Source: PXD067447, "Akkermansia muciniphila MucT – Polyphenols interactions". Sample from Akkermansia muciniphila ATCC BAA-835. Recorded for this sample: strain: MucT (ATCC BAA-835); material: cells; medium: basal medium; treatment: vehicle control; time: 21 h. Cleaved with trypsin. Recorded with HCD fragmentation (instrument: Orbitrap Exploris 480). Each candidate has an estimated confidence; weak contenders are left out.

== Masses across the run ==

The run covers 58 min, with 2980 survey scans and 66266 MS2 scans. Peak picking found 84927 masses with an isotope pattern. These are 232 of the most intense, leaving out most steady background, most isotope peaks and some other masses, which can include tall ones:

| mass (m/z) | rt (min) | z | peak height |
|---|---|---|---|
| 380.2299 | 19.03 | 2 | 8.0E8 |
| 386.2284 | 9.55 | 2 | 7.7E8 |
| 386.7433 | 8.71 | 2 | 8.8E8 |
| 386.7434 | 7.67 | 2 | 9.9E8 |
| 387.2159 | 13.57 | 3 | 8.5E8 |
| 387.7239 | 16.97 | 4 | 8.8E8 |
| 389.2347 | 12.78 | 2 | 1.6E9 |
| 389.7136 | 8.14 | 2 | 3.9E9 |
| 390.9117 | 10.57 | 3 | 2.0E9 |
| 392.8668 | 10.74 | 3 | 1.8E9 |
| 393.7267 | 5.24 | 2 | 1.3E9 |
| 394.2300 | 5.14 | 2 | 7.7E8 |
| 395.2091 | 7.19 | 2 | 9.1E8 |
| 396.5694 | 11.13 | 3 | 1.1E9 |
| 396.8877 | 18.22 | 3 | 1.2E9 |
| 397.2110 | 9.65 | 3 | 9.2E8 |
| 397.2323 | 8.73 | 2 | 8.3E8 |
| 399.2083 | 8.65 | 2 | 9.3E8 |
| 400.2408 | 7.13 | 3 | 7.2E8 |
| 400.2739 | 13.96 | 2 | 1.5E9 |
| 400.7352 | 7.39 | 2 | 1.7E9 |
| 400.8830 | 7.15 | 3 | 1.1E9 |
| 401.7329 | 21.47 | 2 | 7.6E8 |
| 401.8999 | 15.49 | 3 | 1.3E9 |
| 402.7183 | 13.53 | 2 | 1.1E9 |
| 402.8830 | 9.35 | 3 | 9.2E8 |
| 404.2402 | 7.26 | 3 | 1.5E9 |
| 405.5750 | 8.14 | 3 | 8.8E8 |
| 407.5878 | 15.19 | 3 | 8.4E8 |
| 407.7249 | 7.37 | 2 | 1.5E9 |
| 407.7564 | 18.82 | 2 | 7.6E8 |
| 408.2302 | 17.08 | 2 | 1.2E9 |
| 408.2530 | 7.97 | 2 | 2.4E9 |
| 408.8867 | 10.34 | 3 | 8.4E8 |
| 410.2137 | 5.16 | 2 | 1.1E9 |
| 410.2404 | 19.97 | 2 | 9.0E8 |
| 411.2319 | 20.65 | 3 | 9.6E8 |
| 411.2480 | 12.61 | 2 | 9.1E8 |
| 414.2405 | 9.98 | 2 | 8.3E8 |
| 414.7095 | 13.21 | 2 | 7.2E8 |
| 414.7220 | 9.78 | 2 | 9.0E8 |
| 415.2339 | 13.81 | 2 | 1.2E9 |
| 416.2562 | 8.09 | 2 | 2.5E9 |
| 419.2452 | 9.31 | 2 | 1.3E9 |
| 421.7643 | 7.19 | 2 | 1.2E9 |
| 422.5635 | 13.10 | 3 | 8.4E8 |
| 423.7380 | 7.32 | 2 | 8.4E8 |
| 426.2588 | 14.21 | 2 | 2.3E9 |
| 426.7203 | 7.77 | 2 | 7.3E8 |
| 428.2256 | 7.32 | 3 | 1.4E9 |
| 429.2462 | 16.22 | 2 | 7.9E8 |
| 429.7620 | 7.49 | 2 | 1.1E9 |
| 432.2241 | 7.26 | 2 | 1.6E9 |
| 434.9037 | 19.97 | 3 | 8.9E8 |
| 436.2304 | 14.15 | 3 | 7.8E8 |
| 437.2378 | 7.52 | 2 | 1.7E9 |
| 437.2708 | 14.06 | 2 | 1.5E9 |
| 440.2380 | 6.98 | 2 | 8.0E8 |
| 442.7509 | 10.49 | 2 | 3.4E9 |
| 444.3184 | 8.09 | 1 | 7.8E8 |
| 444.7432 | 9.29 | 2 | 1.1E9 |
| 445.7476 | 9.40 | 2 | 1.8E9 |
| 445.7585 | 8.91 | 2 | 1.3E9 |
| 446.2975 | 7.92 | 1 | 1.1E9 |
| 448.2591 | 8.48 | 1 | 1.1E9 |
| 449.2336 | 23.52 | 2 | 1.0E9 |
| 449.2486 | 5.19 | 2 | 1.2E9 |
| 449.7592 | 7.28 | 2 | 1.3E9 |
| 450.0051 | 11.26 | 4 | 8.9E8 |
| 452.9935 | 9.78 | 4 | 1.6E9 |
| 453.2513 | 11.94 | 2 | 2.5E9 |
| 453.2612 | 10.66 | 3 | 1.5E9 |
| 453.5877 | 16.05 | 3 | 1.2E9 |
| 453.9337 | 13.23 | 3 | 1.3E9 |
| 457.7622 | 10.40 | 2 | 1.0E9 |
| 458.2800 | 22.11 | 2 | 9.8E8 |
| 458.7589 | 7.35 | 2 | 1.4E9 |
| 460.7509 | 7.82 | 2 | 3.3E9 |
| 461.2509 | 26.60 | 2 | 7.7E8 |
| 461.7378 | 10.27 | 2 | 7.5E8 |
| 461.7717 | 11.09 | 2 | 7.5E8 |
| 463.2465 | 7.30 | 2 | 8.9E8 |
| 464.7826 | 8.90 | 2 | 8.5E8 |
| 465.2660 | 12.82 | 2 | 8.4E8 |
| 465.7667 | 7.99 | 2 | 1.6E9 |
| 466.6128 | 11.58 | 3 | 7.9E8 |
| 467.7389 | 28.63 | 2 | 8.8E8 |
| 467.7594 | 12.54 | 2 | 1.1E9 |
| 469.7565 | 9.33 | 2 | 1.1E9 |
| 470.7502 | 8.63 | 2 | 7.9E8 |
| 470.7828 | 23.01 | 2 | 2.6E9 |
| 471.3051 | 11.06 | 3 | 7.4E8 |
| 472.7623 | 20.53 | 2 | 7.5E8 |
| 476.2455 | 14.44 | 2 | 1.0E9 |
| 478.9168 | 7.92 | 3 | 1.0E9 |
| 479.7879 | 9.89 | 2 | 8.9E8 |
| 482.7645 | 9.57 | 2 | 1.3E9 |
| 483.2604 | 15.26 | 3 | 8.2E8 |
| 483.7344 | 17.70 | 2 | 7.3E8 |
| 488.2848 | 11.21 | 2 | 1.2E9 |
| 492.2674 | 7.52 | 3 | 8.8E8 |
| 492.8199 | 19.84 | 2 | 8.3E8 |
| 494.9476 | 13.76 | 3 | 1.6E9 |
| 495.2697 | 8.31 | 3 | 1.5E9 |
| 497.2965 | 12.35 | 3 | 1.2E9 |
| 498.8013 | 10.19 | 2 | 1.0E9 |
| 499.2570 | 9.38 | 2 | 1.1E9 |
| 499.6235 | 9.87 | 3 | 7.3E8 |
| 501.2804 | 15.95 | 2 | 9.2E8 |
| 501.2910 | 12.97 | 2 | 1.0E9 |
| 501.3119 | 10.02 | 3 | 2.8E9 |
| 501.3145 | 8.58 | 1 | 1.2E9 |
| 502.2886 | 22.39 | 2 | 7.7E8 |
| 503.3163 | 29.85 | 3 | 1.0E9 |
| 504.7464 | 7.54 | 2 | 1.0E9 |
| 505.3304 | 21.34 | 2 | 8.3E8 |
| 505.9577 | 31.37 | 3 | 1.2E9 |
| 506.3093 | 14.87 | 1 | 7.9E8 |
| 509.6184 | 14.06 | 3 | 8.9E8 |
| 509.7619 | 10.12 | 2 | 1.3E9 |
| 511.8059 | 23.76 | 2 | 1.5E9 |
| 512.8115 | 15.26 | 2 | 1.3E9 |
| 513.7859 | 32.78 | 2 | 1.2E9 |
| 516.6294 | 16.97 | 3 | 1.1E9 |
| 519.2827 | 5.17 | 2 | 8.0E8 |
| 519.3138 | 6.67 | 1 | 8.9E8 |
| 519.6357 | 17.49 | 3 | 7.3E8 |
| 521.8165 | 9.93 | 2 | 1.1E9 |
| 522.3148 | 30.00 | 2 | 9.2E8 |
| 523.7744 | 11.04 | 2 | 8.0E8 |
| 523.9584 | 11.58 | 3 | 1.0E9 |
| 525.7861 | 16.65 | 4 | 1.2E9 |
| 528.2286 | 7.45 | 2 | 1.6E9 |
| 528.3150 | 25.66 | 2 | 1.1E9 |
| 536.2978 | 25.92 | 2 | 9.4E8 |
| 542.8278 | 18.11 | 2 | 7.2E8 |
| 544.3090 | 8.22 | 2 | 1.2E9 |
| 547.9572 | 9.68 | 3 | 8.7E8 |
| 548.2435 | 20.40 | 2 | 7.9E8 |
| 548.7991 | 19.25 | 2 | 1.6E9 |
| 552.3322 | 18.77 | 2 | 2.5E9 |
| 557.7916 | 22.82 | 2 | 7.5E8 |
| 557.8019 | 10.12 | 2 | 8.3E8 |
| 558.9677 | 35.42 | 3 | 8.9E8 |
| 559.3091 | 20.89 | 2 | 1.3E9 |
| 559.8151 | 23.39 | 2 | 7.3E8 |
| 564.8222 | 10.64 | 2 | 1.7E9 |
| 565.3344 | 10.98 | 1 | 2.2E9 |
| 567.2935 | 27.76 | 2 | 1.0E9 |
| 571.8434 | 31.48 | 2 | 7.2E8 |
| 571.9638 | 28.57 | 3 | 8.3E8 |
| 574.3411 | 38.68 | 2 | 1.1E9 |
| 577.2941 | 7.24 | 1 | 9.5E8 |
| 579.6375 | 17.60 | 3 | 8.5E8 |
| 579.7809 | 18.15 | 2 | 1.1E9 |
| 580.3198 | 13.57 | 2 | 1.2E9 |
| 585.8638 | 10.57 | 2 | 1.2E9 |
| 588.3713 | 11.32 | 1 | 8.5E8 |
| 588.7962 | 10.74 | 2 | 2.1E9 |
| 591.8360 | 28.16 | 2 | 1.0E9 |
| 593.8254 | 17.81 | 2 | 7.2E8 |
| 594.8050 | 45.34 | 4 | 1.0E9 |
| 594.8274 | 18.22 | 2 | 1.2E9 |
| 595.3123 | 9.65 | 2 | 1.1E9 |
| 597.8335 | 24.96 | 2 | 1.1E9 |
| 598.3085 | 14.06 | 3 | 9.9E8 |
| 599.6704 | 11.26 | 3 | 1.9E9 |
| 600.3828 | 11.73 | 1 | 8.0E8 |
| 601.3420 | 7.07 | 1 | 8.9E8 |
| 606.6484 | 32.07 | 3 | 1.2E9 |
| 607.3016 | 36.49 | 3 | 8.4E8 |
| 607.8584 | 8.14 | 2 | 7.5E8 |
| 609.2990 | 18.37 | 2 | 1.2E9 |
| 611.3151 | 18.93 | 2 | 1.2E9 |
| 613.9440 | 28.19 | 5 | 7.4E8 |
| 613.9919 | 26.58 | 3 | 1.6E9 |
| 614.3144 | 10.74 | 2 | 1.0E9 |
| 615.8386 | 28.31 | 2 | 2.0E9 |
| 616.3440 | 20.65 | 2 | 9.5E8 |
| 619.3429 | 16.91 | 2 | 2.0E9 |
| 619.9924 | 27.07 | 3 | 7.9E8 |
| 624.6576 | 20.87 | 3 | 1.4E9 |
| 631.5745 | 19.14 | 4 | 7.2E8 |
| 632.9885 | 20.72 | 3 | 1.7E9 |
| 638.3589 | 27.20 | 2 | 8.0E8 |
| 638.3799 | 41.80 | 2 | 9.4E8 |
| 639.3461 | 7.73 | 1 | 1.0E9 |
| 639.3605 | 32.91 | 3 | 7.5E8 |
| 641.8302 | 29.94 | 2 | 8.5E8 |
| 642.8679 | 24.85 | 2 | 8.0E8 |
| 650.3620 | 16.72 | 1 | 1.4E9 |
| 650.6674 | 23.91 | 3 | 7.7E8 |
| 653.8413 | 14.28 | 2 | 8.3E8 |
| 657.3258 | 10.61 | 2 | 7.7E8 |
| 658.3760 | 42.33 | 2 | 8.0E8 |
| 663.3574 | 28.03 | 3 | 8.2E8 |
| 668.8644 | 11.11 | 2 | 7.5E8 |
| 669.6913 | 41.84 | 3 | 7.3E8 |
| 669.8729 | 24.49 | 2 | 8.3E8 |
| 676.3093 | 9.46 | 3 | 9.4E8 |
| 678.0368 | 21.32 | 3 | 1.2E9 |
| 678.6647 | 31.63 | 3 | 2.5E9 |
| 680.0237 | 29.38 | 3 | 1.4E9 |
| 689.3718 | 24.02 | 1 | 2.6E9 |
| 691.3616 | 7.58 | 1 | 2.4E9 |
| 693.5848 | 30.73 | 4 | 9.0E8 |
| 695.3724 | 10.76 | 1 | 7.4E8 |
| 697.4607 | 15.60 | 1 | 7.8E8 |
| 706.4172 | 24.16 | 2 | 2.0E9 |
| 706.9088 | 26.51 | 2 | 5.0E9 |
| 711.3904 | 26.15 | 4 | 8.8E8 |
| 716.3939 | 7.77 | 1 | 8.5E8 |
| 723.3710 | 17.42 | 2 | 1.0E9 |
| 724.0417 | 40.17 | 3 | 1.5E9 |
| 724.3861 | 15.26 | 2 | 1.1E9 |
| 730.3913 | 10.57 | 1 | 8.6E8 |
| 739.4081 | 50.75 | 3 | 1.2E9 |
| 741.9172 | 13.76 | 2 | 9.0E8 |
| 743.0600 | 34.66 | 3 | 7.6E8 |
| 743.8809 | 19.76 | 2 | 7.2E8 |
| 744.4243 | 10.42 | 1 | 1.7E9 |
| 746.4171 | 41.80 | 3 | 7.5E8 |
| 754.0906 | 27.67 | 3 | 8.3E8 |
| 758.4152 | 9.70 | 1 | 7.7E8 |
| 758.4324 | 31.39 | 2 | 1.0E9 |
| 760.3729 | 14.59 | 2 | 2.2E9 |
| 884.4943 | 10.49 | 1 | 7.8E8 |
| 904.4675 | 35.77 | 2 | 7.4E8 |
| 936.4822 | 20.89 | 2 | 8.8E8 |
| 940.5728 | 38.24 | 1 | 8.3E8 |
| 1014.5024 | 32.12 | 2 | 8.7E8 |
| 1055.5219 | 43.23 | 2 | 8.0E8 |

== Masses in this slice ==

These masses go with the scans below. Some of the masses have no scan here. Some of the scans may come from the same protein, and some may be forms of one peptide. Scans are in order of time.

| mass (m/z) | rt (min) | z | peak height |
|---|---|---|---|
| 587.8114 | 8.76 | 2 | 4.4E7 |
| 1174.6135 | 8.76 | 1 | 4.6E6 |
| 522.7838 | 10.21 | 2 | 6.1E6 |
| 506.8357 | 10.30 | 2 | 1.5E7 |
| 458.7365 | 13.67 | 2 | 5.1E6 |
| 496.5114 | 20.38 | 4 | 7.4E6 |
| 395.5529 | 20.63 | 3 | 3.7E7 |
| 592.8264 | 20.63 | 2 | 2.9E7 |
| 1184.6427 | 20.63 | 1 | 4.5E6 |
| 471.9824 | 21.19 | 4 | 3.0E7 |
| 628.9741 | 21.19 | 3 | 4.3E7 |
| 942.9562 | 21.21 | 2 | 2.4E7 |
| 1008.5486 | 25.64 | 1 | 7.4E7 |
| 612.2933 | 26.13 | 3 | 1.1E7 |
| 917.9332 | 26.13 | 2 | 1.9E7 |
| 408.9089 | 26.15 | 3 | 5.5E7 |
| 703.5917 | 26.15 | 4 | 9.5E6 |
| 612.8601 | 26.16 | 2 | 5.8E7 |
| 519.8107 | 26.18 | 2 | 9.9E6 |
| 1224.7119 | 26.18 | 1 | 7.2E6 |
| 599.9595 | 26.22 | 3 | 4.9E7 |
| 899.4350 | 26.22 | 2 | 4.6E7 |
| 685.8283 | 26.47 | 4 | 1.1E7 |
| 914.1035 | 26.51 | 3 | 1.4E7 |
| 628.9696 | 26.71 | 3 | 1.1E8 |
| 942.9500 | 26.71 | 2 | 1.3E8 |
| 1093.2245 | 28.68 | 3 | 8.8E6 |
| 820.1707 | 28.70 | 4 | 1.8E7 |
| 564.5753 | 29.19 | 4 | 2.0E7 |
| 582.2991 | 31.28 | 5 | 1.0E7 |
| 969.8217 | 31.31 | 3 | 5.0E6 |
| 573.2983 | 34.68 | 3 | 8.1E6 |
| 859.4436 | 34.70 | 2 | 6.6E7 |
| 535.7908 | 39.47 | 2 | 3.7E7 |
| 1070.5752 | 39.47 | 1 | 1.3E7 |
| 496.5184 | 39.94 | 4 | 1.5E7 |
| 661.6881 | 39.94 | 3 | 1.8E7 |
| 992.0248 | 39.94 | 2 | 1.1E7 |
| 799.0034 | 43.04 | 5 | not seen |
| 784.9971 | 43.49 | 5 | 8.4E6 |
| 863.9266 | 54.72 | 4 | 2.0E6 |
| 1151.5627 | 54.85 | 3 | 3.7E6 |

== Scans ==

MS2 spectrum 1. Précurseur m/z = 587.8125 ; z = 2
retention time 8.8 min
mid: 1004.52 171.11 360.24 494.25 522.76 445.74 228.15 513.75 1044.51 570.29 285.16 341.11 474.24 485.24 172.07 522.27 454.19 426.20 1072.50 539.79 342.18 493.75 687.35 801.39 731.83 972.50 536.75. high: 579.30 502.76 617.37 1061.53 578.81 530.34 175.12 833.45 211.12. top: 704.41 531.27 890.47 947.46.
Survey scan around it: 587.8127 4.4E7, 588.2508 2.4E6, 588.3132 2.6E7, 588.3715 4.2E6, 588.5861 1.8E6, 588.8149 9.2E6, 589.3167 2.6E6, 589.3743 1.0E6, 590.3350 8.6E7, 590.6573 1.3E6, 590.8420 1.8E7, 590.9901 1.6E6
Marked peaks: 171.11 is b2, 172.07 is int. GN, 285.16 is b3, 445.74 is y8^2, 493.75 is y9-18^2, 494.25 is y9-17^2, 502.76 is y9^2, 522.27 is y10-18^2, 522.76 is y10-17^2, 531.27 is y10^2, 578.81 is prec-18^2, 579.30 is prec-17^2, 890.47 is y8, 1004.52 is y9, 1044.51 is y10-17, 1061.53 is y10
Top candidate: LGNNSDTGIRK
Certainty: high
Not ruled out: none
Source protein: AI-2 transport protein TqsA (tqsA_1, A0A6N2UWK9)

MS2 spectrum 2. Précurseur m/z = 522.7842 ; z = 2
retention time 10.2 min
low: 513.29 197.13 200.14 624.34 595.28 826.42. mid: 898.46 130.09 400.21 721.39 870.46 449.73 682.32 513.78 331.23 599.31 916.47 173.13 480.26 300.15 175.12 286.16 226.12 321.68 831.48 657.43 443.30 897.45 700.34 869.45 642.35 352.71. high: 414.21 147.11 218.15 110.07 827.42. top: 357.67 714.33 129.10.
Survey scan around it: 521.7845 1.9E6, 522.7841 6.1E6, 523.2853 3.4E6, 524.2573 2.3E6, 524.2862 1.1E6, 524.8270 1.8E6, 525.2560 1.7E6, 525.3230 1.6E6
Marked peaks: 110.07 is imm H, 129.10 is y1-18, 130.09 is y1-17, 147.11 is y1, 200.14 is y2-18, 218.15 is y2, 300.15 is b5^2, 331.23 is y3, 357.67 is b6^2, 414.21 is b7^2, 449.73 is b8^2, 513.78 is prec-18^2, 599.31 is b5, 714.33 is b6, 827.42 is b7, 870.46 is a8, 898.46 is b8
Top candidate: ARSFHDLAK
Certainty: very high
Not ruled out: none
Source protein: ADP-L-glycero-D-manno-heptose-6-epimerase (hldD, B2UQ57)

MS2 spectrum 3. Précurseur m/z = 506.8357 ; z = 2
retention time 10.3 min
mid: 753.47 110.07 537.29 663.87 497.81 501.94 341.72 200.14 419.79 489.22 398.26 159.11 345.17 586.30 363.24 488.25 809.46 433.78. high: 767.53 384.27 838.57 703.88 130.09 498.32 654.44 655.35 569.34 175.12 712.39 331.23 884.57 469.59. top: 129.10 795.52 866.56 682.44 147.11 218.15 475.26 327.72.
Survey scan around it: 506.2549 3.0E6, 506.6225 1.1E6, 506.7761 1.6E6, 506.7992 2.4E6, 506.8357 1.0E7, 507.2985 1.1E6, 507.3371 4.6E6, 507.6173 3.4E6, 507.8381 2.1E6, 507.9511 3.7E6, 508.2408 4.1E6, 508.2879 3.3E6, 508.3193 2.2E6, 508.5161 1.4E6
Marked peaks: 129.10 is y1-18, 130.09 is y1-17, 147.11 is y1, 200.14 is y2-18, 218.15 is y2, 331.23 is y3, 341.72 is b6^2, 398.26 is b7^2, 433.78 is b8^2, 498.32 is prec-17^2, 654.44 is a6, 682.44 is b6, 767.53 is a7, 795.52 is b7, 838.57 is a8, 866.56 is b8, 884.57 is y8
Top candidate: KRLNGILAK
Certainty: very high
Not ruled out: none
Source protein: ATP-dependent Clp protease proteolytic subunit (clpP, B2UQZ2)

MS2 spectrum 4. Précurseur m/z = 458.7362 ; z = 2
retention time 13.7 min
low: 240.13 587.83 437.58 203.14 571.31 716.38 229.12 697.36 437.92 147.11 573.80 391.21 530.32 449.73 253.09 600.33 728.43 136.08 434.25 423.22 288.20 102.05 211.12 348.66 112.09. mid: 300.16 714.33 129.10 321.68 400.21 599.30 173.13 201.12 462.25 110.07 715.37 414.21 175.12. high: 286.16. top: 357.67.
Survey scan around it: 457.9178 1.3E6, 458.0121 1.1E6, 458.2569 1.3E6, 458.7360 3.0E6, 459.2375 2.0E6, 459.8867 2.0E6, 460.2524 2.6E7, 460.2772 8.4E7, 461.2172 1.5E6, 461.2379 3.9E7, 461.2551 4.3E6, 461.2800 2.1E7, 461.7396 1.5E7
Compared with scan 2, the neutral mass is about 128.10 Da lighter. The peaks in common include scan 2's b5, b5^2, b6, b6^2 and b7^2. Shifted by that mass: that scan's y3 to 203.14 (y2 here).
Marked peaks: 110.07 is imm H, 112.09 is imm R-17, 201.12 is int. DL-28, 203.14 is y2, 211.12 is b2-17, 229.12 is int. DL, 253.09 is int. HD, 300.16 is b5^2, 348.66 is b6-18^2, 357.67 is b6^2, 391.21 is int. RSF, 414.21 is b7^2, 423.22 is y7^2, 434.25 is a4, 449.73 is prec-18^2, 462.25 is b4, 571.31 is a5, 599.30 is b5, 714.33 is b6
Top candidate: ARSFHDLA
Certainty: high
Not ruled out: none
Source protein: ADP-L-glycero-D-manno-heptose-6-epimerase (hldD, B2UQ57)

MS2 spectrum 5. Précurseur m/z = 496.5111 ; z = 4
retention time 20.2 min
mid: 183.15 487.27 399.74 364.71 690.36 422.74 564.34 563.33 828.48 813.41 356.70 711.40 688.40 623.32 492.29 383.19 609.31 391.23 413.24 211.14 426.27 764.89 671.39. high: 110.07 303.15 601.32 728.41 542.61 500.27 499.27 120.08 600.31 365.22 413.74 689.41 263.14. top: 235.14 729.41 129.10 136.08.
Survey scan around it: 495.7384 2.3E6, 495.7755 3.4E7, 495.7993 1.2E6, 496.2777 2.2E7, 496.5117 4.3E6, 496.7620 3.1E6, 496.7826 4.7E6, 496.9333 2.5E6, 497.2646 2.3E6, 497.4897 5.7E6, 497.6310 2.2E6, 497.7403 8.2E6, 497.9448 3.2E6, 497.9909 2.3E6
Marked peaks: 110.07 is imm H, 120.08 is imm F, 542.61 is y15^3, 764.89 is y14^2, 813.41 is y15^2
Top candidate: FPLPPLHSGKTNESTTKE
Certainty: low
Not ruled out: none
Source protein: AI-2 transport protein TqsA (tqsA_1, A0A6N2UWK9), if the peptide is right
Further peaks fit a co-eluting peptide: YVKTPVHF [z=2] - 263.14 is b2, 303.15 is y2, 391.23 is b3, 499.27 is y4, 600.31 is y5, 688.40 is b6, 728.41 is y6

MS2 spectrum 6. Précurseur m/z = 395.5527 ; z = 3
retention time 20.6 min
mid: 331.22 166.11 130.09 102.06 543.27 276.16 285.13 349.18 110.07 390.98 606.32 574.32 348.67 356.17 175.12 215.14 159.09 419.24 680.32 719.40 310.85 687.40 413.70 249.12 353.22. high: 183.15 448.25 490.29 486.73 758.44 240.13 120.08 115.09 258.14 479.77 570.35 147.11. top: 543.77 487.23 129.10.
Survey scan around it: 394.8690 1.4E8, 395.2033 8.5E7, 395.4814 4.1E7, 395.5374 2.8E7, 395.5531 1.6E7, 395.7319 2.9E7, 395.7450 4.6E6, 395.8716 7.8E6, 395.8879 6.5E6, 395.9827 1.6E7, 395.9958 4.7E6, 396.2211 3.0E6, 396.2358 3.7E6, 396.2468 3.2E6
Marked peaks: 102.06 is imm E, 110.07 is imm H, 115.09 is a2, 120.08 is imm F, 129.10 is y1-18, 130.09 is y1-17, 147.11 is y1, 258.14 is y2-18, 276.16 is y2, 356.17 is int. AFH, 448.25 is y8^2, 574.32 is y5, 687.40 is y6, 758.44 is y7
Top candidate: AAFHALGLQEK
Certainty: very high
Not ruled out: none
Source protein: ADP-L-glycero-D-manno-heptose-6-epimerase (hldD, B2UQ57)

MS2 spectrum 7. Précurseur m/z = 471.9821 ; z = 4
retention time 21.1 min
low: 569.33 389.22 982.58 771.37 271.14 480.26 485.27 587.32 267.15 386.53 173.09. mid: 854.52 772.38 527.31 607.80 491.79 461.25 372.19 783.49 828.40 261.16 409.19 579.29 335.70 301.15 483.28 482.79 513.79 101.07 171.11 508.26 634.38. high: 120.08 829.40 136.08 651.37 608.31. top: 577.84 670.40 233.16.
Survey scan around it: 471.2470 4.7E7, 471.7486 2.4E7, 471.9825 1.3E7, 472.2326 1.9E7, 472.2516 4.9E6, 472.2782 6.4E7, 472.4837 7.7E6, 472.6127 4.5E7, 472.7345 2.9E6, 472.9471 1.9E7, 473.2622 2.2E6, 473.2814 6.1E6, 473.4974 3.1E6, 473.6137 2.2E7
Marked peaks: 101.07 is imm Q, 120.08 is imm F, 136.08 is imm Y, 267.15 is a2, 372.19 is y4-17, 386.53 is y10^3, 389.22 is y4, 409.19 is b3, 480.26 is a4, 508.26 is b4, 579.29 is y10^2, 607.80 is y11^2
Top candidate: FFNVYGPNEYHKGGQK
Certainty: high
Not ruled out: none
Source protein: ADP-L-glycero-D-manno-heptose-6-epimerase (hldD, B2UQ57)
Further peaks fit a co-eluting peptide: FITAQALPVKGNR [z=3] - 261.16 is b2, 670.40 is y6, 783.49 is y7, 854.52 is y8, 982.58 is y9

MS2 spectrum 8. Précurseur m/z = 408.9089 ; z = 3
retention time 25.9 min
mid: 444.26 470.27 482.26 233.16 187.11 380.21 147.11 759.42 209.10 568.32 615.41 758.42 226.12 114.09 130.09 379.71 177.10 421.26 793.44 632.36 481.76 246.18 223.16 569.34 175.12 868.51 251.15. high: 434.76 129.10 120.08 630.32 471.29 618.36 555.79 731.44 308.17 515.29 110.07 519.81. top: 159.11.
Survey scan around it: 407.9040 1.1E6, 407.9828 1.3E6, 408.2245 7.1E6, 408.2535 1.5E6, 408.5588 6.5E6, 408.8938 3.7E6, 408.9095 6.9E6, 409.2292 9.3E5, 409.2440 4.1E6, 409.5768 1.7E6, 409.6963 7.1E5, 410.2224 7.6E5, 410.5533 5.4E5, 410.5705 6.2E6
Marked peaks: 110.07 is imm H, 120.08 is imm F, 129.10 is y1-18, 130.09 is y1-17, 147.11 is y1, 159.11 is a2, 187.11 is b2, 209.10 is int. AH, 223.16 is int. HI-28, 226.12 is int. PQ, 246.18 is y2, 251.15 is int. HI, 308.17 is int. VAH, 421.26 is int. VAHI, 434.76 is y7^2, 470.27 is y8^2, 471.29 is y4, 481.76 is b9-17^2, 519.81 is y9^2, 618.36 is y5, 731.44 is y6, 868.51 is y7
Top candidate: SVVAHIFPQVK
Certainty: very high
Not ruled out: none
Source protein: ADP-L-glycero-D-manno-heptose-6-epimerase (hldD, B2UQ57)
Further peaks fit a co-eluting peptide: IFGFKDAPTAR [z=3] - 444.26 is y4, 515.29 is y5, 630.32 is y6, 758.42 is y7

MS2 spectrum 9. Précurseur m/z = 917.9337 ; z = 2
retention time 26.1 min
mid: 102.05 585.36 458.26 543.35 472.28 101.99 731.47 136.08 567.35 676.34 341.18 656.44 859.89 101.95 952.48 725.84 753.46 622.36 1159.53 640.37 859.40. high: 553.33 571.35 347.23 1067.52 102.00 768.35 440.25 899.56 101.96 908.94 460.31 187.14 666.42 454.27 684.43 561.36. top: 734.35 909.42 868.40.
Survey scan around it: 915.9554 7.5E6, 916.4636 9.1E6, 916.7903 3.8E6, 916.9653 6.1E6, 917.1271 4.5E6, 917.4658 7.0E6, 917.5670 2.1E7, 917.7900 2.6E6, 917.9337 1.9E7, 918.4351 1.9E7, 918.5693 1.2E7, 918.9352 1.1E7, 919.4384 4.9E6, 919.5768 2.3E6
Marked peaks: 136.08 is imm Y, 676.34 is b5, 725.84 is b11-17^2, 734.35 is b11^2, 768.35 is y6, 859.40 is b13^2, 859.89 is b13^2 isotope, 909.42 is prec-17^2, 1067.52 is b8, 1159.53 is y9
Top candidate: RYVQEYLDREDSYV
Certainty: high
Not ruled out: none
Source protein: ADP-L-glycero-D-manno-heptose-6-epimerase (hldD, B2UQ57)

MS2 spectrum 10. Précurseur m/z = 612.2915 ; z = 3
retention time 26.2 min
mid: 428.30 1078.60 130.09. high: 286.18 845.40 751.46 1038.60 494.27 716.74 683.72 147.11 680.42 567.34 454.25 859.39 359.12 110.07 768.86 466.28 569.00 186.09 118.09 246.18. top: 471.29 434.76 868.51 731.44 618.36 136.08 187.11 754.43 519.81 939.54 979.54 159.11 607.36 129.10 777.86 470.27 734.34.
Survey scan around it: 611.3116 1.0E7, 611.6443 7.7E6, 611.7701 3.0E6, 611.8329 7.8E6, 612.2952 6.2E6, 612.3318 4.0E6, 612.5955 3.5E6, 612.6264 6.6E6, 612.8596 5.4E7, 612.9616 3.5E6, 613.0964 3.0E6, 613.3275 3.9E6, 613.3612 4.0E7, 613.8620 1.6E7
Marked peaks: 118.09 is y1, 136.08 is imm Y, 734.34 is b11^2, 768.86 is b12-18^2, 777.86 is b12^2, 859.39 is b13^2
Top candidate: RYVQEYLDREDSYV
Certainty: low
Not ruled out: none
Source protein: ADP-L-glycero-D-manno-heptose-6-epimerase (hldD, B2UQ57), if the peptide is right
Further peaks fit a co-eluting peptide: SVVAHIFPQVK [z=2] - 147.11 is y1, 187.11 is b2, 246.18 is y2, 286.18 is b3, 471.29 is y4, 494.27 is b5, 607.36 is b6, 618.36 is y5, 731.44 is y6, 754.43 is b7, 868.51 is y7, 939.54 is y8, 979.54 is b9, 1038.60 is y9, 1078.60 is b10

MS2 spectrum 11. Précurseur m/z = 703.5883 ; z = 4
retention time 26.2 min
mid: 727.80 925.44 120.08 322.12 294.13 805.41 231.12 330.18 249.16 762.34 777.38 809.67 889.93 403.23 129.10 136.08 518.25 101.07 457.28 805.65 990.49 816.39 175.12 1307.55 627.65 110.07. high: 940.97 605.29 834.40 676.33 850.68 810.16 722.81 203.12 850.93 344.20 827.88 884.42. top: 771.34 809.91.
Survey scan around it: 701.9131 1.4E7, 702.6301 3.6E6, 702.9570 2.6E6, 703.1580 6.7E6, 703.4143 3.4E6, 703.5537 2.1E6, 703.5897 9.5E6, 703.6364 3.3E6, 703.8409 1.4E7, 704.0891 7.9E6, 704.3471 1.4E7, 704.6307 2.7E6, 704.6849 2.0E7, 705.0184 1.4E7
Marked peaks: 101.07 is imm Q, 110.07 is imm H, 120.08 is imm F, 175.12 is y1, 294.13 is a2, 322.12 is b2, 344.20 is int. VMI, 403.23 is y3, 518.25 is y4, 605.29 is y5, 676.33 is y6, 777.38 is y7, 816.39 is y8-18, 834.40 is y8, 889.93 is b16^2, 925.44 is b17^2
Top candidate: FC(+71.04)LPNSHVMIHQVSGGAQGTASDVER
Certainty: low
Not ruled out: none
Source protein: ATP-dependent Clp protease proteolytic subunit (clpP, B2UQZ2), if the peptide is right

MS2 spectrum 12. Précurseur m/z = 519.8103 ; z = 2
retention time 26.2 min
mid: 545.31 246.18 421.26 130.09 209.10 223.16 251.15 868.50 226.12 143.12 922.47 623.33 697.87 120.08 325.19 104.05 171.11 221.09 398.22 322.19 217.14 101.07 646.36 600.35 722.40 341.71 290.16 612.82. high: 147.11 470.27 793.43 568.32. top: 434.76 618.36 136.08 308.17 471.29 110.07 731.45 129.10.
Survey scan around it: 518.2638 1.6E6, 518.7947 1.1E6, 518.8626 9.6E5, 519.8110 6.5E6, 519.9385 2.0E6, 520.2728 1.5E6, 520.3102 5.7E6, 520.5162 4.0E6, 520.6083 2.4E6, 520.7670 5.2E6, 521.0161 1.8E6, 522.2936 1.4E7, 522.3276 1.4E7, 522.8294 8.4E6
Relative to scan 8, the neutral mass is about 186.10 Da lighter. Shared peaks include scan 8's y1, y2, y4, y5, y6, y7, y7^2 and y8^2.
Marked peaks: 101.07 is imm Q, 110.07 is imm H, 120.08 is imm F, 129.10 is y1-18, 130.09 is y1-17, 143.12 is a2, 147.11 is y1, 171.11 is b2, 209.10 is int. AH, 223.16 is int. HI-28, 226.12 is int. PQ, 246.18 is y2, 251.15 is int. HI, 290.16 is b3-18, 308.17 is b3, 322.19 is int. AHI, 325.19 is int. PQV, 398.22 is int. HIF, 421.26 is b4, 434.76 is y7^2, 470.27 is y8^2, 471.29 is y4, 568.32 is b5, 618.36 is y5, 731.45 is y6, 793.43 is b7, 868.50 is y7
Top candidate: VAHIFPQVK
Certainty: very high
Not ruled out: none
Source protein: ADP-L-glycero-D-manno-heptose-6-epimerase (hldD, B2UQ57)

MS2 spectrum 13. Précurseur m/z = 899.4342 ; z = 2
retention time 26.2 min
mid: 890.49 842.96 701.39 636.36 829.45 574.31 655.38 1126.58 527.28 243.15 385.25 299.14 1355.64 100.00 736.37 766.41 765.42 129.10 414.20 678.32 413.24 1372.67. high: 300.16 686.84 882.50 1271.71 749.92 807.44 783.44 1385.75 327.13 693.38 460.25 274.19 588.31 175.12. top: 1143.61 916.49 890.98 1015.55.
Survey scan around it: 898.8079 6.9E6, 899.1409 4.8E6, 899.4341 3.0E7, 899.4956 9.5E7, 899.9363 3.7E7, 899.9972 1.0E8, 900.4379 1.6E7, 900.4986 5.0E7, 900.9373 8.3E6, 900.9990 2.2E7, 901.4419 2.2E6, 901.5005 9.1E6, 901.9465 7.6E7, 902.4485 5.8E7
Marked peaks: 175.12 is y1, 299.14 is a2, 327.13 is b2, 574.31 is y5, 678.32 is y12-17^2, 686.84 is y12^2, 736.37 is y13^2, 1355.64 is y12-17, 1372.67 is y12
Top candidate: YYVPMVVEQDGRGER
Certainty: high
Not ruled out: none
Source protein: ATP-dependent Clp protease proteolytic subunit (clpP, B2UQZ2)

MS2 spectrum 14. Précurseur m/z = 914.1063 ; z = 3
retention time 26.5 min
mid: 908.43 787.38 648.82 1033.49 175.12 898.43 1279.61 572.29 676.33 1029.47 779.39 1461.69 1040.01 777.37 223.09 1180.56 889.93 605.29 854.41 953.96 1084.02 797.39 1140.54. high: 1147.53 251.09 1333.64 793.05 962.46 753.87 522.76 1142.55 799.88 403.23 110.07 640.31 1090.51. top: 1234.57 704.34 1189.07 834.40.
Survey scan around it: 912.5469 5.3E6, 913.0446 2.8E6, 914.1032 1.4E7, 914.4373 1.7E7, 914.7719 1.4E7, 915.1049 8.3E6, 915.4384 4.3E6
Marked peaks: 110.07 is imm H, 175.12 is y1, 223.09 is a2, 251.09 is b2, 403.23 is y3, 605.29 is y5, 640.31 is b11^2, 676.33 is y6, 704.34 is b12^2, 753.87 is b13^2, 777.37 is y7, 793.05 is y23^3, 797.39 is b14^2, 799.88 is y16^2, 834.40 is y8, 854.41 is b16^2, 889.93 is b17^2, 898.43 is b8, 908.43 is prec-17^3, 953.96 is b18^2, 962.46 is y9, 1029.47 is b9, 1033.49 is y10, 1040.01 is y20^2, 1090.51 is y11, 1140.54 is y22^2, 1142.55 is b10, 1147.53 is y12, 1180.56 is y23-17^2, 1189.07 is y23^2, 1234.57 is y13, 1279.61 is b11, 1333.64 is y14, 1461.69 is y15
Top candidate: FCLPNSHVMIHQVSGGAQGTASDVER
Certainty: very high
Not ruled out: none
Source protein: ATP-dependent Clp protease proteolytic subunit (clpP, B2UQZ2)

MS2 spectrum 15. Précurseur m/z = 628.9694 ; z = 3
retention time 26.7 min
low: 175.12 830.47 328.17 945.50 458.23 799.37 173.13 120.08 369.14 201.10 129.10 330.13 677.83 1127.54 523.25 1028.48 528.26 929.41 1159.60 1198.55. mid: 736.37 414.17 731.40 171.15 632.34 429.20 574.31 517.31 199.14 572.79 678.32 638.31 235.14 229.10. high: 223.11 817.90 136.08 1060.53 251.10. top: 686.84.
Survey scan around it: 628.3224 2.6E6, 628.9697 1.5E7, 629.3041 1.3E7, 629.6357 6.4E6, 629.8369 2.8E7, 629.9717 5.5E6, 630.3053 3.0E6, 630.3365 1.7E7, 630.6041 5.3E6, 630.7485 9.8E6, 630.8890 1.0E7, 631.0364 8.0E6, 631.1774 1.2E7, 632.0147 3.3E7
Compared with scan 13, this peptide measures about 87.03 Da heavier. Shared peaks include that scan's y1, y5, y12^2 and y13^2. Moved by the same mass: scan 13's b2 to 414.17 (b3 here).
Marked peaks: 136.08 is imm Y, 171.15 is int. VV-28, 175.12 is y1, 199.14 is int. VV, 201.10 is int. PM-28, 223.11 is a2, 229.10 is int. PM, 251.10 is b2, 328.17 is int. VPM, 414.17 is b3, 523.25 is y9^2, 572.79 is y10^2, 574.31 is y5, 638.31 is y11^2, 677.83 is y12-18^2, 678.32 is y12-17^2, 686.84 is y12^2, 736.37 is y13^2, 817.90 is y14^2, 929.41 is y8-17, 1028.48 is y9-17, 1127.54 is y10-17
Top candidate: SYYVPMVVEQDGRGER
Certainty: very high
Not ruled out: none
Source protein: ATP-dependent Clp protease proteolytic subunit (clpP, B2UQZ2)

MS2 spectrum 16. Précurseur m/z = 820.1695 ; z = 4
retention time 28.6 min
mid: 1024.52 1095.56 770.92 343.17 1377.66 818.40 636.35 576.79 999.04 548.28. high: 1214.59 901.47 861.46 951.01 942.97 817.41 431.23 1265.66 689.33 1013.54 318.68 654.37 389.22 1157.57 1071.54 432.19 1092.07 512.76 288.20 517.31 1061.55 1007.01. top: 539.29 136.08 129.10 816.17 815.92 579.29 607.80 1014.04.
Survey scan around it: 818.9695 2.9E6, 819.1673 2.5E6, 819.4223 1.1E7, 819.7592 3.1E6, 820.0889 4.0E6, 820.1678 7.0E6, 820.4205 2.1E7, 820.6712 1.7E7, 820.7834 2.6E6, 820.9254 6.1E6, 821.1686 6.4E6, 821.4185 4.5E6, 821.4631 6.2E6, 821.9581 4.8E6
Relative to scan 7, the neutral mass is about 1392.75 Da heavier. Shared peaks include scan 7's y4, y10^2 and y11^2.
Marked peaks: 129.10 is y1-18, 136.08 is imm Y, 318.68 is b6^2, 343.17 is b3, 389.22 is y4, 431.23 is b8^2, 432.19 is int. YGPN, 512.76 is b9^2, 517.31 is y5, 539.29 is b5, 548.28 is b10^2, 576.79 is b11^2, 579.29 is y10^2, 607.80 is y11^2, 636.35 is b6, 654.37 is y6, 689.33 is y12^2, 770.92 is b14^2, 815.92 is prec-17^4, 816.17 is prec-17^4 isotope, 861.46 is b8, 901.47 is b16^2, 942.97 is y16^2, 951.01 is b17^2, 1007.01 is y17^2, 1024.52 is b9, 1092.07 is y19^2, 1095.56 is b10, 1157.57 is y10, 1214.59 is y11, 1265.66 is b12, 1377.66 is y12
Top candidate: EGRPVPPQYAGLKFFNVYGPNEYHKGGQK
Certainty: very high
Not ruled out: none
Source protein: ADP-L-glycero-D-manno-heptose-6-epimerase (hldD, B2UQ57)

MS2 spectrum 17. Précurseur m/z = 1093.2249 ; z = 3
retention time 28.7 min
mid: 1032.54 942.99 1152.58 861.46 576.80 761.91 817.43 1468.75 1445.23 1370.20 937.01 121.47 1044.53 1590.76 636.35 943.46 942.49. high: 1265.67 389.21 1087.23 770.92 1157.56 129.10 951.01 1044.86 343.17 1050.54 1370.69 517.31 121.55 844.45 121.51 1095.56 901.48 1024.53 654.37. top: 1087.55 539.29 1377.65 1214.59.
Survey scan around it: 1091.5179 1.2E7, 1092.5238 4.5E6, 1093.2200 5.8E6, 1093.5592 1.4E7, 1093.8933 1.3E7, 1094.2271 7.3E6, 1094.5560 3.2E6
The same neutral mass as scan 16, at another charge and at about the same time. Shared peaks include that scan's b16^2, b17^2, y4, y5, y6, y10, y11 and y12.
Marked peaks: 129.10 is y1-18, 343.17 is b3, 389.21 is y4, 517.31 is y5, 539.29 is b5, 576.80 is b11^2, 636.35 is b6, 654.37 is y6, 761.91 is b14-18^2, 770.92 is b14^2, 817.43 is y7, 844.45 is b15^2, 861.46 is b8, 901.48 is b16^2, 942.49 is b17-17^2, 951.01 is b17^2, 1024.53 is b9, 1032.54 is b18^2, 1087.23 is prec-18^3, 1087.55 is prec-17^3, 1095.56 is b10, 1152.58 is b11, 1157.56 is y10, 1214.59 is y11, 1265.67 is b12, 1370.20 is y24^2, 1370.69 is y24^2 isotope, 1377.65 is y12, 1445.23 is b25^2, 1590.76 is y14
Top candidate: EGRPVPPQYAGLKFFNVYGPNEYHKGGQK
Certainty: very high
Not ruled out: none
Source protein: ADP-L-glycero-D-manno-heptose-6-epimerase (hldD, B2UQ57)

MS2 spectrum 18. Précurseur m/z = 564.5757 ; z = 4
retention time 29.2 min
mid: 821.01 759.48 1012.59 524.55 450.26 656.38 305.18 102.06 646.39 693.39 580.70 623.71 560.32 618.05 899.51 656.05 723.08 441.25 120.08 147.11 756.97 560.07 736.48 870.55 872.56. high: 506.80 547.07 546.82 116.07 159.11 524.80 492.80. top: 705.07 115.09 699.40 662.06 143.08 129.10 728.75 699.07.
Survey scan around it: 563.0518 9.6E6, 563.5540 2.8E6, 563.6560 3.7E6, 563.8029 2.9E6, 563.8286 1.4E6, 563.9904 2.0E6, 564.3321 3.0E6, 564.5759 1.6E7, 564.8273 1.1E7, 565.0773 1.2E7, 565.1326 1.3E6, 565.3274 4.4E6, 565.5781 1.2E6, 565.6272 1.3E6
Marked peaks: 102.06 is imm E, 120.08 is imm F, 129.10 is y1-18, 147.11 is y1, 159.11 is a2, 560.07 is prec-18^4, 560.32 is prec-17^4
Top candidate: SVVAHIFPQVKANETVKLFK
Certainty: low
Not ruled out: none
Source protein: ADP-L-glycero-D-manno-heptose-6-epimerase (hldD, B2UQ57), if the peptide is right

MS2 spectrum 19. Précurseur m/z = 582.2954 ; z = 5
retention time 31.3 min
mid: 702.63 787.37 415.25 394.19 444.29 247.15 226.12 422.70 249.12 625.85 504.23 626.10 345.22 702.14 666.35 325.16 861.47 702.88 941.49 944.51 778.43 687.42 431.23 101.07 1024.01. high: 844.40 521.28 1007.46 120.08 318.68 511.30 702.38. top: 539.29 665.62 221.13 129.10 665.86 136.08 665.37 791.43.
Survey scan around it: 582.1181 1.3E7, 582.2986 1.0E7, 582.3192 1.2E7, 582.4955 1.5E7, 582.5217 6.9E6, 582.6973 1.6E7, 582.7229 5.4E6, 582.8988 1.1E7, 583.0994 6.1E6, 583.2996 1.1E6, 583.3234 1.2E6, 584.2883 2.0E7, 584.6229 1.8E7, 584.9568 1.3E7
Against scan 16, the neutral mass is about 370.21 Da lighter. Shared peaks include scan 16's b5, b6^2 and b8^2. Moved by the same mass, divided by the ion's charge: scan 16's y10 to 787.37 (y6 here), y10^2 to 394.19 (y6^2 here), y11 to 844.40 (y7 here), y11^2 to 422.70 (y7^2 here), y12 to 1007.46 (y8 here).
Marked peaks: 101.07 is imm Q, 120.08 is imm F, 129.10 is y1-18, 136.08 is imm Y, 318.68 is b6^2, 325.16 is b3-18, 394.19 is y6^2, 422.70 is y7^2, 431.23 is b8^2, 504.23 is y8^2, 511.30 is a5, 521.28 is b5-18, 539.29 is b5, 787.37 is y6, 844.40 is y7, 1007.46 is y8, 1024.01 is y17^2
Top candidate: EGRPVPPQYAGLKFFNVYGPNEYHK
Certainty: high
Not ruled out: none
Source protein: ADP-L-glycero-D-manno-heptose-6-epimerase (hldD, B2UQ57)
Further peaks fit a co-eluting peptide: TFSAKPQEVERKWYVIDAADKVLGR [z=5] - 249.12 is b2, 345.22 is y3, 444.29 is y4, 687.42 is y6, 944.51 is y9

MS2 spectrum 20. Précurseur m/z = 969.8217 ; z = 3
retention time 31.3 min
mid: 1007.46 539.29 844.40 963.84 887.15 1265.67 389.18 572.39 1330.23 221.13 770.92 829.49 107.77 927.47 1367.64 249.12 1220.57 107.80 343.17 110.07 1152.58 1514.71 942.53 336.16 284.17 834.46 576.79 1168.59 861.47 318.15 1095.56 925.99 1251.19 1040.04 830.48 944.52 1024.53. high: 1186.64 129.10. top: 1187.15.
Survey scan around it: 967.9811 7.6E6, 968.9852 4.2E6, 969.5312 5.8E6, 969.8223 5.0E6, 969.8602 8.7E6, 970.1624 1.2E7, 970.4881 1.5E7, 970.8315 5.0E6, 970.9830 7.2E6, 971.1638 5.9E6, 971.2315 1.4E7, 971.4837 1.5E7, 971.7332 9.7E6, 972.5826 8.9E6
Same neutral mass as scan 19, in a different charge state and at about the same time. The peaks in common include that scan's b5, y7 and y8.
Marked peaks: 110.07 is imm H, 129.10 is y1-18, 284.17 is y2, 318.15 is int. YGP, 343.17 is b3, 389.18 is int. PQY, 539.29 is b5, 576.79 is b11^2, 770.92 is b14^2, 844.40 is y7, 1007.46 is y8, 1024.53 is b9, 1095.56 is b10, 1152.58 is b11, 1220.57 is y10, 1265.67 is b12, 1367.64 is y11, 1514.71 is y12
Top candidate: EGRPVPPQYAGLKFFNVYGPNEYHK
Certainty: very high
Not ruled out: none
Source protein: ADP-L-glycero-D-manno-heptose-6-epimerase (hldD, B2UQ57)
Further peaks fit a co-eluting peptide: TFSAKPQEVERKWYVIDAADKVLGR [z=3] - 249.12 is b2, 336.16 is b3, 572.39 is y5, 829.49 is y8, 944.52 is y9

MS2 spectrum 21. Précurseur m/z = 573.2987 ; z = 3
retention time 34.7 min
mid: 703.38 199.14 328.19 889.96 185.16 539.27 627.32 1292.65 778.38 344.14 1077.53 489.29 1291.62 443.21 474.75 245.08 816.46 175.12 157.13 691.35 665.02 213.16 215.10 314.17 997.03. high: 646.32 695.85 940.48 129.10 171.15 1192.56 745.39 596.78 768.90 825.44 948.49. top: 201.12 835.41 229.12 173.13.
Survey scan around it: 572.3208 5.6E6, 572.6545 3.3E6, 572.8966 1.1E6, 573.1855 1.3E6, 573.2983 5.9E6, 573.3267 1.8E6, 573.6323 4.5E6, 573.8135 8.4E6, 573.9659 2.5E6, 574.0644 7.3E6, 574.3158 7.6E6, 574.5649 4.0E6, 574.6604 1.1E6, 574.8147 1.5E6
Marked peaks: 171.15 is int. VV-28, 175.12 is y1, 185.16 is int. LV-28, 199.14 is int. VV, 201.12 is a2, 213.16 is int. LV, 215.10 is int. VD, 229.12 is b2, 245.08 is int. DE, 314.17 is int. VVD, 328.19 is b3, 443.21 is int. VVDE, 474.75 is y8^2, 489.29 is y3, 539.27 is y9^2, 596.78 is y10^2, 646.32 is y11^2, 691.35 is y5, 695.85 is y12^2, 745.39 is y13^2, 778.38 is y6, 835.41 is y7, 948.49 is y8, 1077.53 is y9, 1192.56 is y10, 1291.62 is y11
Top candidate: DLVVVDELGSSDKWR
Certainty: very high
Not ruled out: none
Source protein: ADP-L-glycero-D-manno-heptose-6-epimerase (hldD, B2UQ57)

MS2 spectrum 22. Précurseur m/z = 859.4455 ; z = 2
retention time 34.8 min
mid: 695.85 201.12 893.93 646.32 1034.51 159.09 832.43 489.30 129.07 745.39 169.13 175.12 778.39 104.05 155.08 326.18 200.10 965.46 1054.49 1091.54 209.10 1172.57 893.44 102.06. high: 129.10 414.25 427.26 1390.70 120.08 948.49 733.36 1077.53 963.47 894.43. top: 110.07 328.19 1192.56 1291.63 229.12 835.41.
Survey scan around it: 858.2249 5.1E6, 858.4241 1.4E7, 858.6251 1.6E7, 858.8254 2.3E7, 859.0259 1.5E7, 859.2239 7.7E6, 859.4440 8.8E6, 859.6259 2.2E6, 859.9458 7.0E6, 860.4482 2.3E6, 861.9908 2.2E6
The same neutral mass as scan 21, at another charge and at about the same time. Shared peaks include scan 21's y7, y8, y9, y10, y11, y11^2, y12^2 and y13^2.
Marked peaks: 102.06 is imm E, 159.09 is imm W, 175.12 is y1, 201.12 is a2, 229.12 is b2, 328.19 is b3, 427.26 is b4, 489.30 is y3, 646.32 is y11^2, 695.85 is y12^2, 745.39 is y13^2, 778.39 is y6, 835.41 is y7, 948.49 is y8, 1077.53 is y9, 1192.56 is y10, 1291.63 is y11, 1390.70 is y12
Top candidate: DLVVVDELGSSDKWR
Certainty: very high
Not ruled out: none
Source protein: ADP-L-glycero-D-manno-heptose-6-epimerase (hldD, B2UQ57)

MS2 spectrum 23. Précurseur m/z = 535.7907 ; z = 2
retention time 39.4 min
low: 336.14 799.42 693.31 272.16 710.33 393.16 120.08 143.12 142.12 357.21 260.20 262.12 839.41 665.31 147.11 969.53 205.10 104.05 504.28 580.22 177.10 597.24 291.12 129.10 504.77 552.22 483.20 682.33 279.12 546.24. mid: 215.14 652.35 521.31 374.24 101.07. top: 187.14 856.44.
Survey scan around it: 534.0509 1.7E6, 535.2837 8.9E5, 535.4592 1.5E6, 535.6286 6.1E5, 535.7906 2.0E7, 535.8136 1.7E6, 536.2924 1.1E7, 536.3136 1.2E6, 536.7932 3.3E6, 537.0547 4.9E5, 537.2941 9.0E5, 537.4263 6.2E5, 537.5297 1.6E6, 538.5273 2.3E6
Marked peaks: 104.05 is imm M, 120.08 is imm F, 129.10 is y1-18, 147.11 is y1, 177.10 is int. GF-28, 187.14 is a2, 205.10 is int. GF, 215.14 is b2, 260.20 is y2, 262.12 is int. FN, 272.16 is b3, 279.12 is int. FM, 336.14 is int. GFM, 357.21 is y3-17, 374.24 is y3, 393.16 is int. MFN, 483.20 is int. GFMF, 504.28 is y4-17, 521.31 is y4, 652.35 is y5, 799.42 is y6, 839.41 is y7-17, 856.44 is y7, 969.53 is y8
Top candidate: TIGFMFNLK
Certainty: very high
Not ruled out: none
Source protein: ATP-dependent Clp protease proteolytic subunit (clpP, B2UQZ2)

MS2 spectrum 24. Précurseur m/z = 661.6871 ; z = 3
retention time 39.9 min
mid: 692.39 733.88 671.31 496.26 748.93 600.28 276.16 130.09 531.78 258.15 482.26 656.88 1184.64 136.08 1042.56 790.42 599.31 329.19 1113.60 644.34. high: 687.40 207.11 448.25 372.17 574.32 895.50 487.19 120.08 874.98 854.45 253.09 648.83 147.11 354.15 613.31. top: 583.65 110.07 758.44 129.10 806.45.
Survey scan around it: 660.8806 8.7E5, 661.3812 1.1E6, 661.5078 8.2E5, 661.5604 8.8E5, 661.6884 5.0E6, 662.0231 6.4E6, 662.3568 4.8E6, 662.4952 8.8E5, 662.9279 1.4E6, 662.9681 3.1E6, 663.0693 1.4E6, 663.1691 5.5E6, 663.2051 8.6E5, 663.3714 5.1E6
Compared with scan 6, this peptide measures about 798.40 Da heavier. Shared peaks include that scan's y1, y2, y5, y6, y7 and y8^2.
Marked peaks: 110.07 is imm H, 120.08 is imm F, 129.10 is y1-18, 130.09 is y1-17, 147.11 is y1, 207.11 is a2, 253.09 is int. HD, 258.15 is y2-18, 276.16 is y2, 354.15 is b3-18, 372.17 is b3, 448.25 is y8^2, 487.19 is b4, 574.32 is y5, 583.65 is y16^3, 600.28 is b5, 613.31 is b11^2, 648.83 is b12^2, 656.88 is y12^2, 671.31 is b6, 687.40 is y6, 692.39 is y13^2, 733.88 is b14^2, 748.93 is y14^2, 758.44 is y7, 790.42 is b15^2, 806.45 is y15^2, 854.45 is b16^2, 874.98 is y16^2, 895.50 is y8, 1042.56 is y9, 1113.60 is y10, 1184.64 is y11
Top candidate: SFHDLAKAAFHALGLQEK
Certainty: very high
Not ruled out: none
Source protein: ADP-L-glycero-D-manno-heptose-6-epimerase (hldD, B2UQ57)

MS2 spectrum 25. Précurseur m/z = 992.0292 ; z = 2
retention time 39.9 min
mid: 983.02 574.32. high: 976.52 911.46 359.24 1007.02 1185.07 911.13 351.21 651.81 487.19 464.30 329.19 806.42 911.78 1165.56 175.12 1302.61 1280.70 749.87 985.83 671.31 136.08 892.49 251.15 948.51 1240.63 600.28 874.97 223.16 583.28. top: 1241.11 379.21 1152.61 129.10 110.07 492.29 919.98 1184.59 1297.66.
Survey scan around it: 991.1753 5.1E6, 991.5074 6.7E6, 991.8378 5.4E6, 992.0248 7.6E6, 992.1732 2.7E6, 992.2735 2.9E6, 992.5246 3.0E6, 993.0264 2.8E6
The same neutral mass as scan 24, in a different charge state and at about the same time. Shared peaks include scan 24's b4, b5, b6, y5 and y16^2.
Marked peaks: 110.07 is imm H, 129.10 is y1-18, 487.19 is b4, 574.32 is y5, 600.28 is b5, 671.31 is b6, 874.97 is y16^2, 948.51 is y17^2, 983.02 is prec-18^2
Top candidate: SFHDLAKAAFHALGLQEK
Certainty: high
Not ruled out: none
Source protein: ADP-L-glycero-D-manno-heptose-6-epimerase (hldD, B2UQ57)
Further peaks fit a co-eluting peptide: LMQQHGQRADHPVLLNIPETEYLKGFTYELLPGR [z=4] - 175.12 is y1, 329.19 is y3, 1152.61 is y10, 1165.56 is b10, 1280.70 is y11, 1302.61 is b11

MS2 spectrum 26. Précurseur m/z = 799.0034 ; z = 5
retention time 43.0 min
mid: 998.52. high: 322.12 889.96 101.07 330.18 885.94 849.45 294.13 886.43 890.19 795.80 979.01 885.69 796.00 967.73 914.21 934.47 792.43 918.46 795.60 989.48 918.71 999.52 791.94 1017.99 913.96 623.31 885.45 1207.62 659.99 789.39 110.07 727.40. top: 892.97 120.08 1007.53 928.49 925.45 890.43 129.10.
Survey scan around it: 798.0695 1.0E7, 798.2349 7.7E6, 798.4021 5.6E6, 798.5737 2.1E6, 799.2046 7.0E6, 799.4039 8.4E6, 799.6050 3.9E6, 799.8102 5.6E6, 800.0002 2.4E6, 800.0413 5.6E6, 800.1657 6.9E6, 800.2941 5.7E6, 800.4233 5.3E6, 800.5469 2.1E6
Marked peaks: 101.07 is imm Q, 110.07 is imm H, 120.08 is imm F, 129.10 is y1-18, 294.13 is a2, 322.12 is b2, 659.99 is b18^3, 789.39 is b13^2, 791.94 is y13^2, 795.60 is prec-17^5, 795.80 is prec-17^5 isotope, 796.00 is prec-17^5 2nd isotope, 849.45 is y14^2, 892.97 is y15^2, 925.45 is b17^2, 928.49 is y16^2, 979.01 is y17^2, 989.48 is b18^2, 998.52 is y18-18^2, 1007.53 is y18^2, 1017.99 is b19^2, 1207.62 is y23^2
Top candidate: FC(+71.04)LPNSHVMIHQVSGGAQGTASDVERTIGFMFNLKK
Certainty: low
Not ruled out: none
Source protein: ATP-dependent Clp protease proteolytic subunit (clpP, B2UQZ2), if the peptide is right

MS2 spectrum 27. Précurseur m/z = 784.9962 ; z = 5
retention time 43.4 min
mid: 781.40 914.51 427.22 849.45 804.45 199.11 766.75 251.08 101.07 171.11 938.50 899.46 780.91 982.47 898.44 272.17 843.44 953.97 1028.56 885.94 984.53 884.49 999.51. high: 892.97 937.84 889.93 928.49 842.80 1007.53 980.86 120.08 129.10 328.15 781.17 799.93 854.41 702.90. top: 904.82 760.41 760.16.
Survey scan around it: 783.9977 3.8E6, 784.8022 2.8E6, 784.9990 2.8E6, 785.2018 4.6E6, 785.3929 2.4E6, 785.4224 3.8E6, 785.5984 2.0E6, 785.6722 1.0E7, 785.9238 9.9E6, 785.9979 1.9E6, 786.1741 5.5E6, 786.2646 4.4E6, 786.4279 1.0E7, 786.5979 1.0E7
Marked peaks: 101.07 is imm Q, 120.08 is imm F, 129.10 is y1-18, 251.08 is b2, 849.45 is y14^2, 854.41 is b16^2, 889.93 is b17^2, 892.97 is y15^2, 928.49 is y16^2, 953.97 is b18^2, 982.47 is b19^2, 984.53 is y8, 1007.53 is y18^2
Top candidate: FCLPNSHVMIHQVSGGAQGTASDVERTIGFMFNLKK as its M+1 isotope
Certainty: high
Not ruled out: none
Source protein: ATP-dependent Clp protease proteolytic subunit (clpP, B2UQZ2)

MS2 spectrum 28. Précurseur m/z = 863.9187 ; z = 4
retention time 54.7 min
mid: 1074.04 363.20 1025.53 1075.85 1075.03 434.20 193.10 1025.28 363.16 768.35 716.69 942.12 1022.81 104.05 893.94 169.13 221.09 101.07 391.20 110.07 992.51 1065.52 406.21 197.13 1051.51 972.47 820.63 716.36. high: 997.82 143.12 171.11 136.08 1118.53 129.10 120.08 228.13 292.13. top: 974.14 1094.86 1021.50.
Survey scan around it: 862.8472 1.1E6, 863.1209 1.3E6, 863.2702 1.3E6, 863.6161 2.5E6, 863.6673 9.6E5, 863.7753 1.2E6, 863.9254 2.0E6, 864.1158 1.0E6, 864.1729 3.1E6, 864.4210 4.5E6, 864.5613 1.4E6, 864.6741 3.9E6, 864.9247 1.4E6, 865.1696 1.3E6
Marked peaks: 101.07 is imm Q, 104.05 is imm M, 136.08 is imm Y, 143.12 is a2, 171.11 is b2, 193.10 is int. GY-28, 221.09 is int. GY, 228.13 is b3, 292.13 is int. AGY, 363.20 is a4, 391.20 is b4, 716.36 is y17^3, 716.69 is y17^3 isotope, 768.35 is y6, 974.14 is y24^3, 997.82 is y25^3, 1021.50 is y26^3, 1065.52 is y17-17^2, 1074.04 is y17^2, 1075.85 is y27^3, 1094.86 is y28^3, 1118.53 is y29^3
Top candidate: VAGYAAPMTSLEDGVRRYVQEYLDREDSYV
Certainty: high
Not ruled out: none
Source protein: ADP-L-glycero-D-manno-heptose-6-epimerase (hldD, B2UQ57)

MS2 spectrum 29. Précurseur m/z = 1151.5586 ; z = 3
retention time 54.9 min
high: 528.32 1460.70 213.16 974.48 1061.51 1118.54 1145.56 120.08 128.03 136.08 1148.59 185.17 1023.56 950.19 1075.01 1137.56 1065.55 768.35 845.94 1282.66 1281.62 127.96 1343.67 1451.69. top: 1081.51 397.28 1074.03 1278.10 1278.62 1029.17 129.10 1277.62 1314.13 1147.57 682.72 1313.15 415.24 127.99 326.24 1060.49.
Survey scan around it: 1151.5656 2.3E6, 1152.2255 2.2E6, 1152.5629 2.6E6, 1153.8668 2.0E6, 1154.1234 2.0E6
Marked peaks: 136.08 is imm Y, 768.35 is y6, 1074.03 is y17^2, 1145.56 is prec-18^3, 1147.57 is b21^2, 1451.69 is y24-18^2, 1460.70 is y24^2
Top candidate: VAGYAAPMTSLEDGVRRYVQEYLDREDSYV
Certainty: low
Not ruled out: none
Source protein: ADP-L-glycero-D-manno-heptose-6-epimerase (hldD, B2UQ57), if the peptide is right

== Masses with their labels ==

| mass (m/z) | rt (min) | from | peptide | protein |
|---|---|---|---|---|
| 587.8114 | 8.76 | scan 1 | LGNNSDTGIRK | AI-2 transport protein TqsA (A0A6N2UWK9) |
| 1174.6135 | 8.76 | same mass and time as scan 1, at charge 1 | LGNNSDTGIRK | AI-2 transport protein TqsA (A0A6N2UWK9) |
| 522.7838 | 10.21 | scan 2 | ARSFHDLAK | hldD |
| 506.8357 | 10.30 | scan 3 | KRLNGILAK | clpP |
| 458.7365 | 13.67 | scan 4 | ARSFHDLA | hldD |
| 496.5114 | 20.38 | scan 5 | FPLPPLHSGKTNESTTKE (uncertain) | AI-2 transport protein TqsA (A0A6N2UWK9), if the peptide is right |
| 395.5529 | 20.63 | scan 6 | AAFHALGLQEK | hldD |
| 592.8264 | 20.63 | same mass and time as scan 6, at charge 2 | AAFHALGLQEK | hldD |
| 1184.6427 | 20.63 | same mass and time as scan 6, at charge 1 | AAFHALGLQEK | hldD |
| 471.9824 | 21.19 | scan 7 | FFNVYGPNEYHKGGQK | hldD |
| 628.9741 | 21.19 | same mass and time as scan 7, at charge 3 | FFNVYGPNEYHKGGQK | hldD |
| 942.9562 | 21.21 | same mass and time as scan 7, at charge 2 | FFNVYGPNEYHKGGQK | hldD |
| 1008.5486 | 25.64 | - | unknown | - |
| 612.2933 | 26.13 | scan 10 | RYVQEYLDREDSYV (uncertain) | hldD, if the peptide is right |
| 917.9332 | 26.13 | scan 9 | RYVQEYLDREDSYV | hldD |
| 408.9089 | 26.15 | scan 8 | SVVAHIFPQVK | hldD |
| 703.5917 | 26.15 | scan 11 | FC(+71.04)LPNSHVMIHQVSGGAQGTASDVER (only a guess) | clpP, if the peptide is right |
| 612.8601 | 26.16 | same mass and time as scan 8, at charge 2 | SVVAHIFPQVK | hldD |
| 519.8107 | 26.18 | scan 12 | VAHIFPQVK | hldD |
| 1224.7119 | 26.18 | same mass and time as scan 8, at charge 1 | SVVAHIFPQVK | hldD |
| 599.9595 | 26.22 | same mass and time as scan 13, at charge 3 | YYVPMVVEQDGRGER | clpP |
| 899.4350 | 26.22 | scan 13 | YYVPMVVEQDGRGER | clpP |
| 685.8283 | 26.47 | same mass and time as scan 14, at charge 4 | FCLPNSHVMIHQVSGGAQGTASDVER | clpP |
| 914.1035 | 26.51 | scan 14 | FCLPNSHVMIHQVSGGAQGTASDVER | clpP |
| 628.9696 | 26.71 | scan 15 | SYYVPMVVEQDGRGER | clpP |
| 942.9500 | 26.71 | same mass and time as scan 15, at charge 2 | SYYVPMVVEQDGRGER | clpP |
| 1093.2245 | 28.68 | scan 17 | EGRPVPPQYAGLKFFNVYGPNEYHKGGQK | hldD |
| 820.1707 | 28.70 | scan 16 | EGRPVPPQYAGLKFFNVYGPNEYHKGGQK | hldD |
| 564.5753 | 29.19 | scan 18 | SVVAHIFPQVKANETVKLFK (uncertain) | hldD, if the peptide is right |
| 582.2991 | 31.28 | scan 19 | EGRPVPPQYAGLKFFNVYGPNEYHK | hldD |
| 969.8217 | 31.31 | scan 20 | EGRPVPPQYAGLKFFNVYGPNEYHK | hldD |
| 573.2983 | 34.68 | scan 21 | DLVVVDELGSSDKWR | hldD |
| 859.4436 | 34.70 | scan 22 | DLVVVDELGSSDKWR | hldD |
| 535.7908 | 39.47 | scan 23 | TIGFMFNLK | clpP |
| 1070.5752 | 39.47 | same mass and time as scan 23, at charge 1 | TIGFMFNLK | clpP |
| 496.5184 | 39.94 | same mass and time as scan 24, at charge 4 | SFHDLAKAAFHALGLQEK | hldD |
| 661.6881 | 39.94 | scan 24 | SFHDLAKAAFHALGLQEK | hldD |
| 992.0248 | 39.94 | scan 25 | SFHDLAKAAFHALGLQEK | hldD |
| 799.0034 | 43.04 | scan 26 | FC(+71.04)LPNSHVMIHQVSGGAQGTASDVERTIGFMFNLKK (only a guess) | clpP, if the peptide is right |
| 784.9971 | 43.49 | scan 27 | FCLPNSHVMIHQVSGGAQGTASDVERTIGFMFNLKK as its M+1 isotope | clpP |
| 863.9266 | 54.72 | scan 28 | VAGYAAPMTSLEDGVRRYVQEYLDREDSYV | hldD |
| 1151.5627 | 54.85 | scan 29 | VAGYAAPMTSLEDGVRRYVQEYLDREDSYV (uncertain) | hldD, if the peptide is right |

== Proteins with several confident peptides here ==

- Scans 2, 4, 6, 7, 8, 9, 12, 16, 17, 19, 20, 21, 22, 24, 25 and 28: 12 peptides of ADP-L-glycero-D-manno-heptose-6-epimerase (hldD, B2UQ57). These scans cover residues 26-40, 160-199, 253-272 and 299-328 of its 328 residues. Scans 10, 18 and 29 may belong here too.
- Scans 3, 13, 14, 15, 23 and 27: 6 peptides of ATP-dependent Clp protease proteolytic subunit (clpP, B2UQZ2). These scans cover residues 14-29 and 126-169 of its 218 residues. Scans 11 and 26 may belong here too.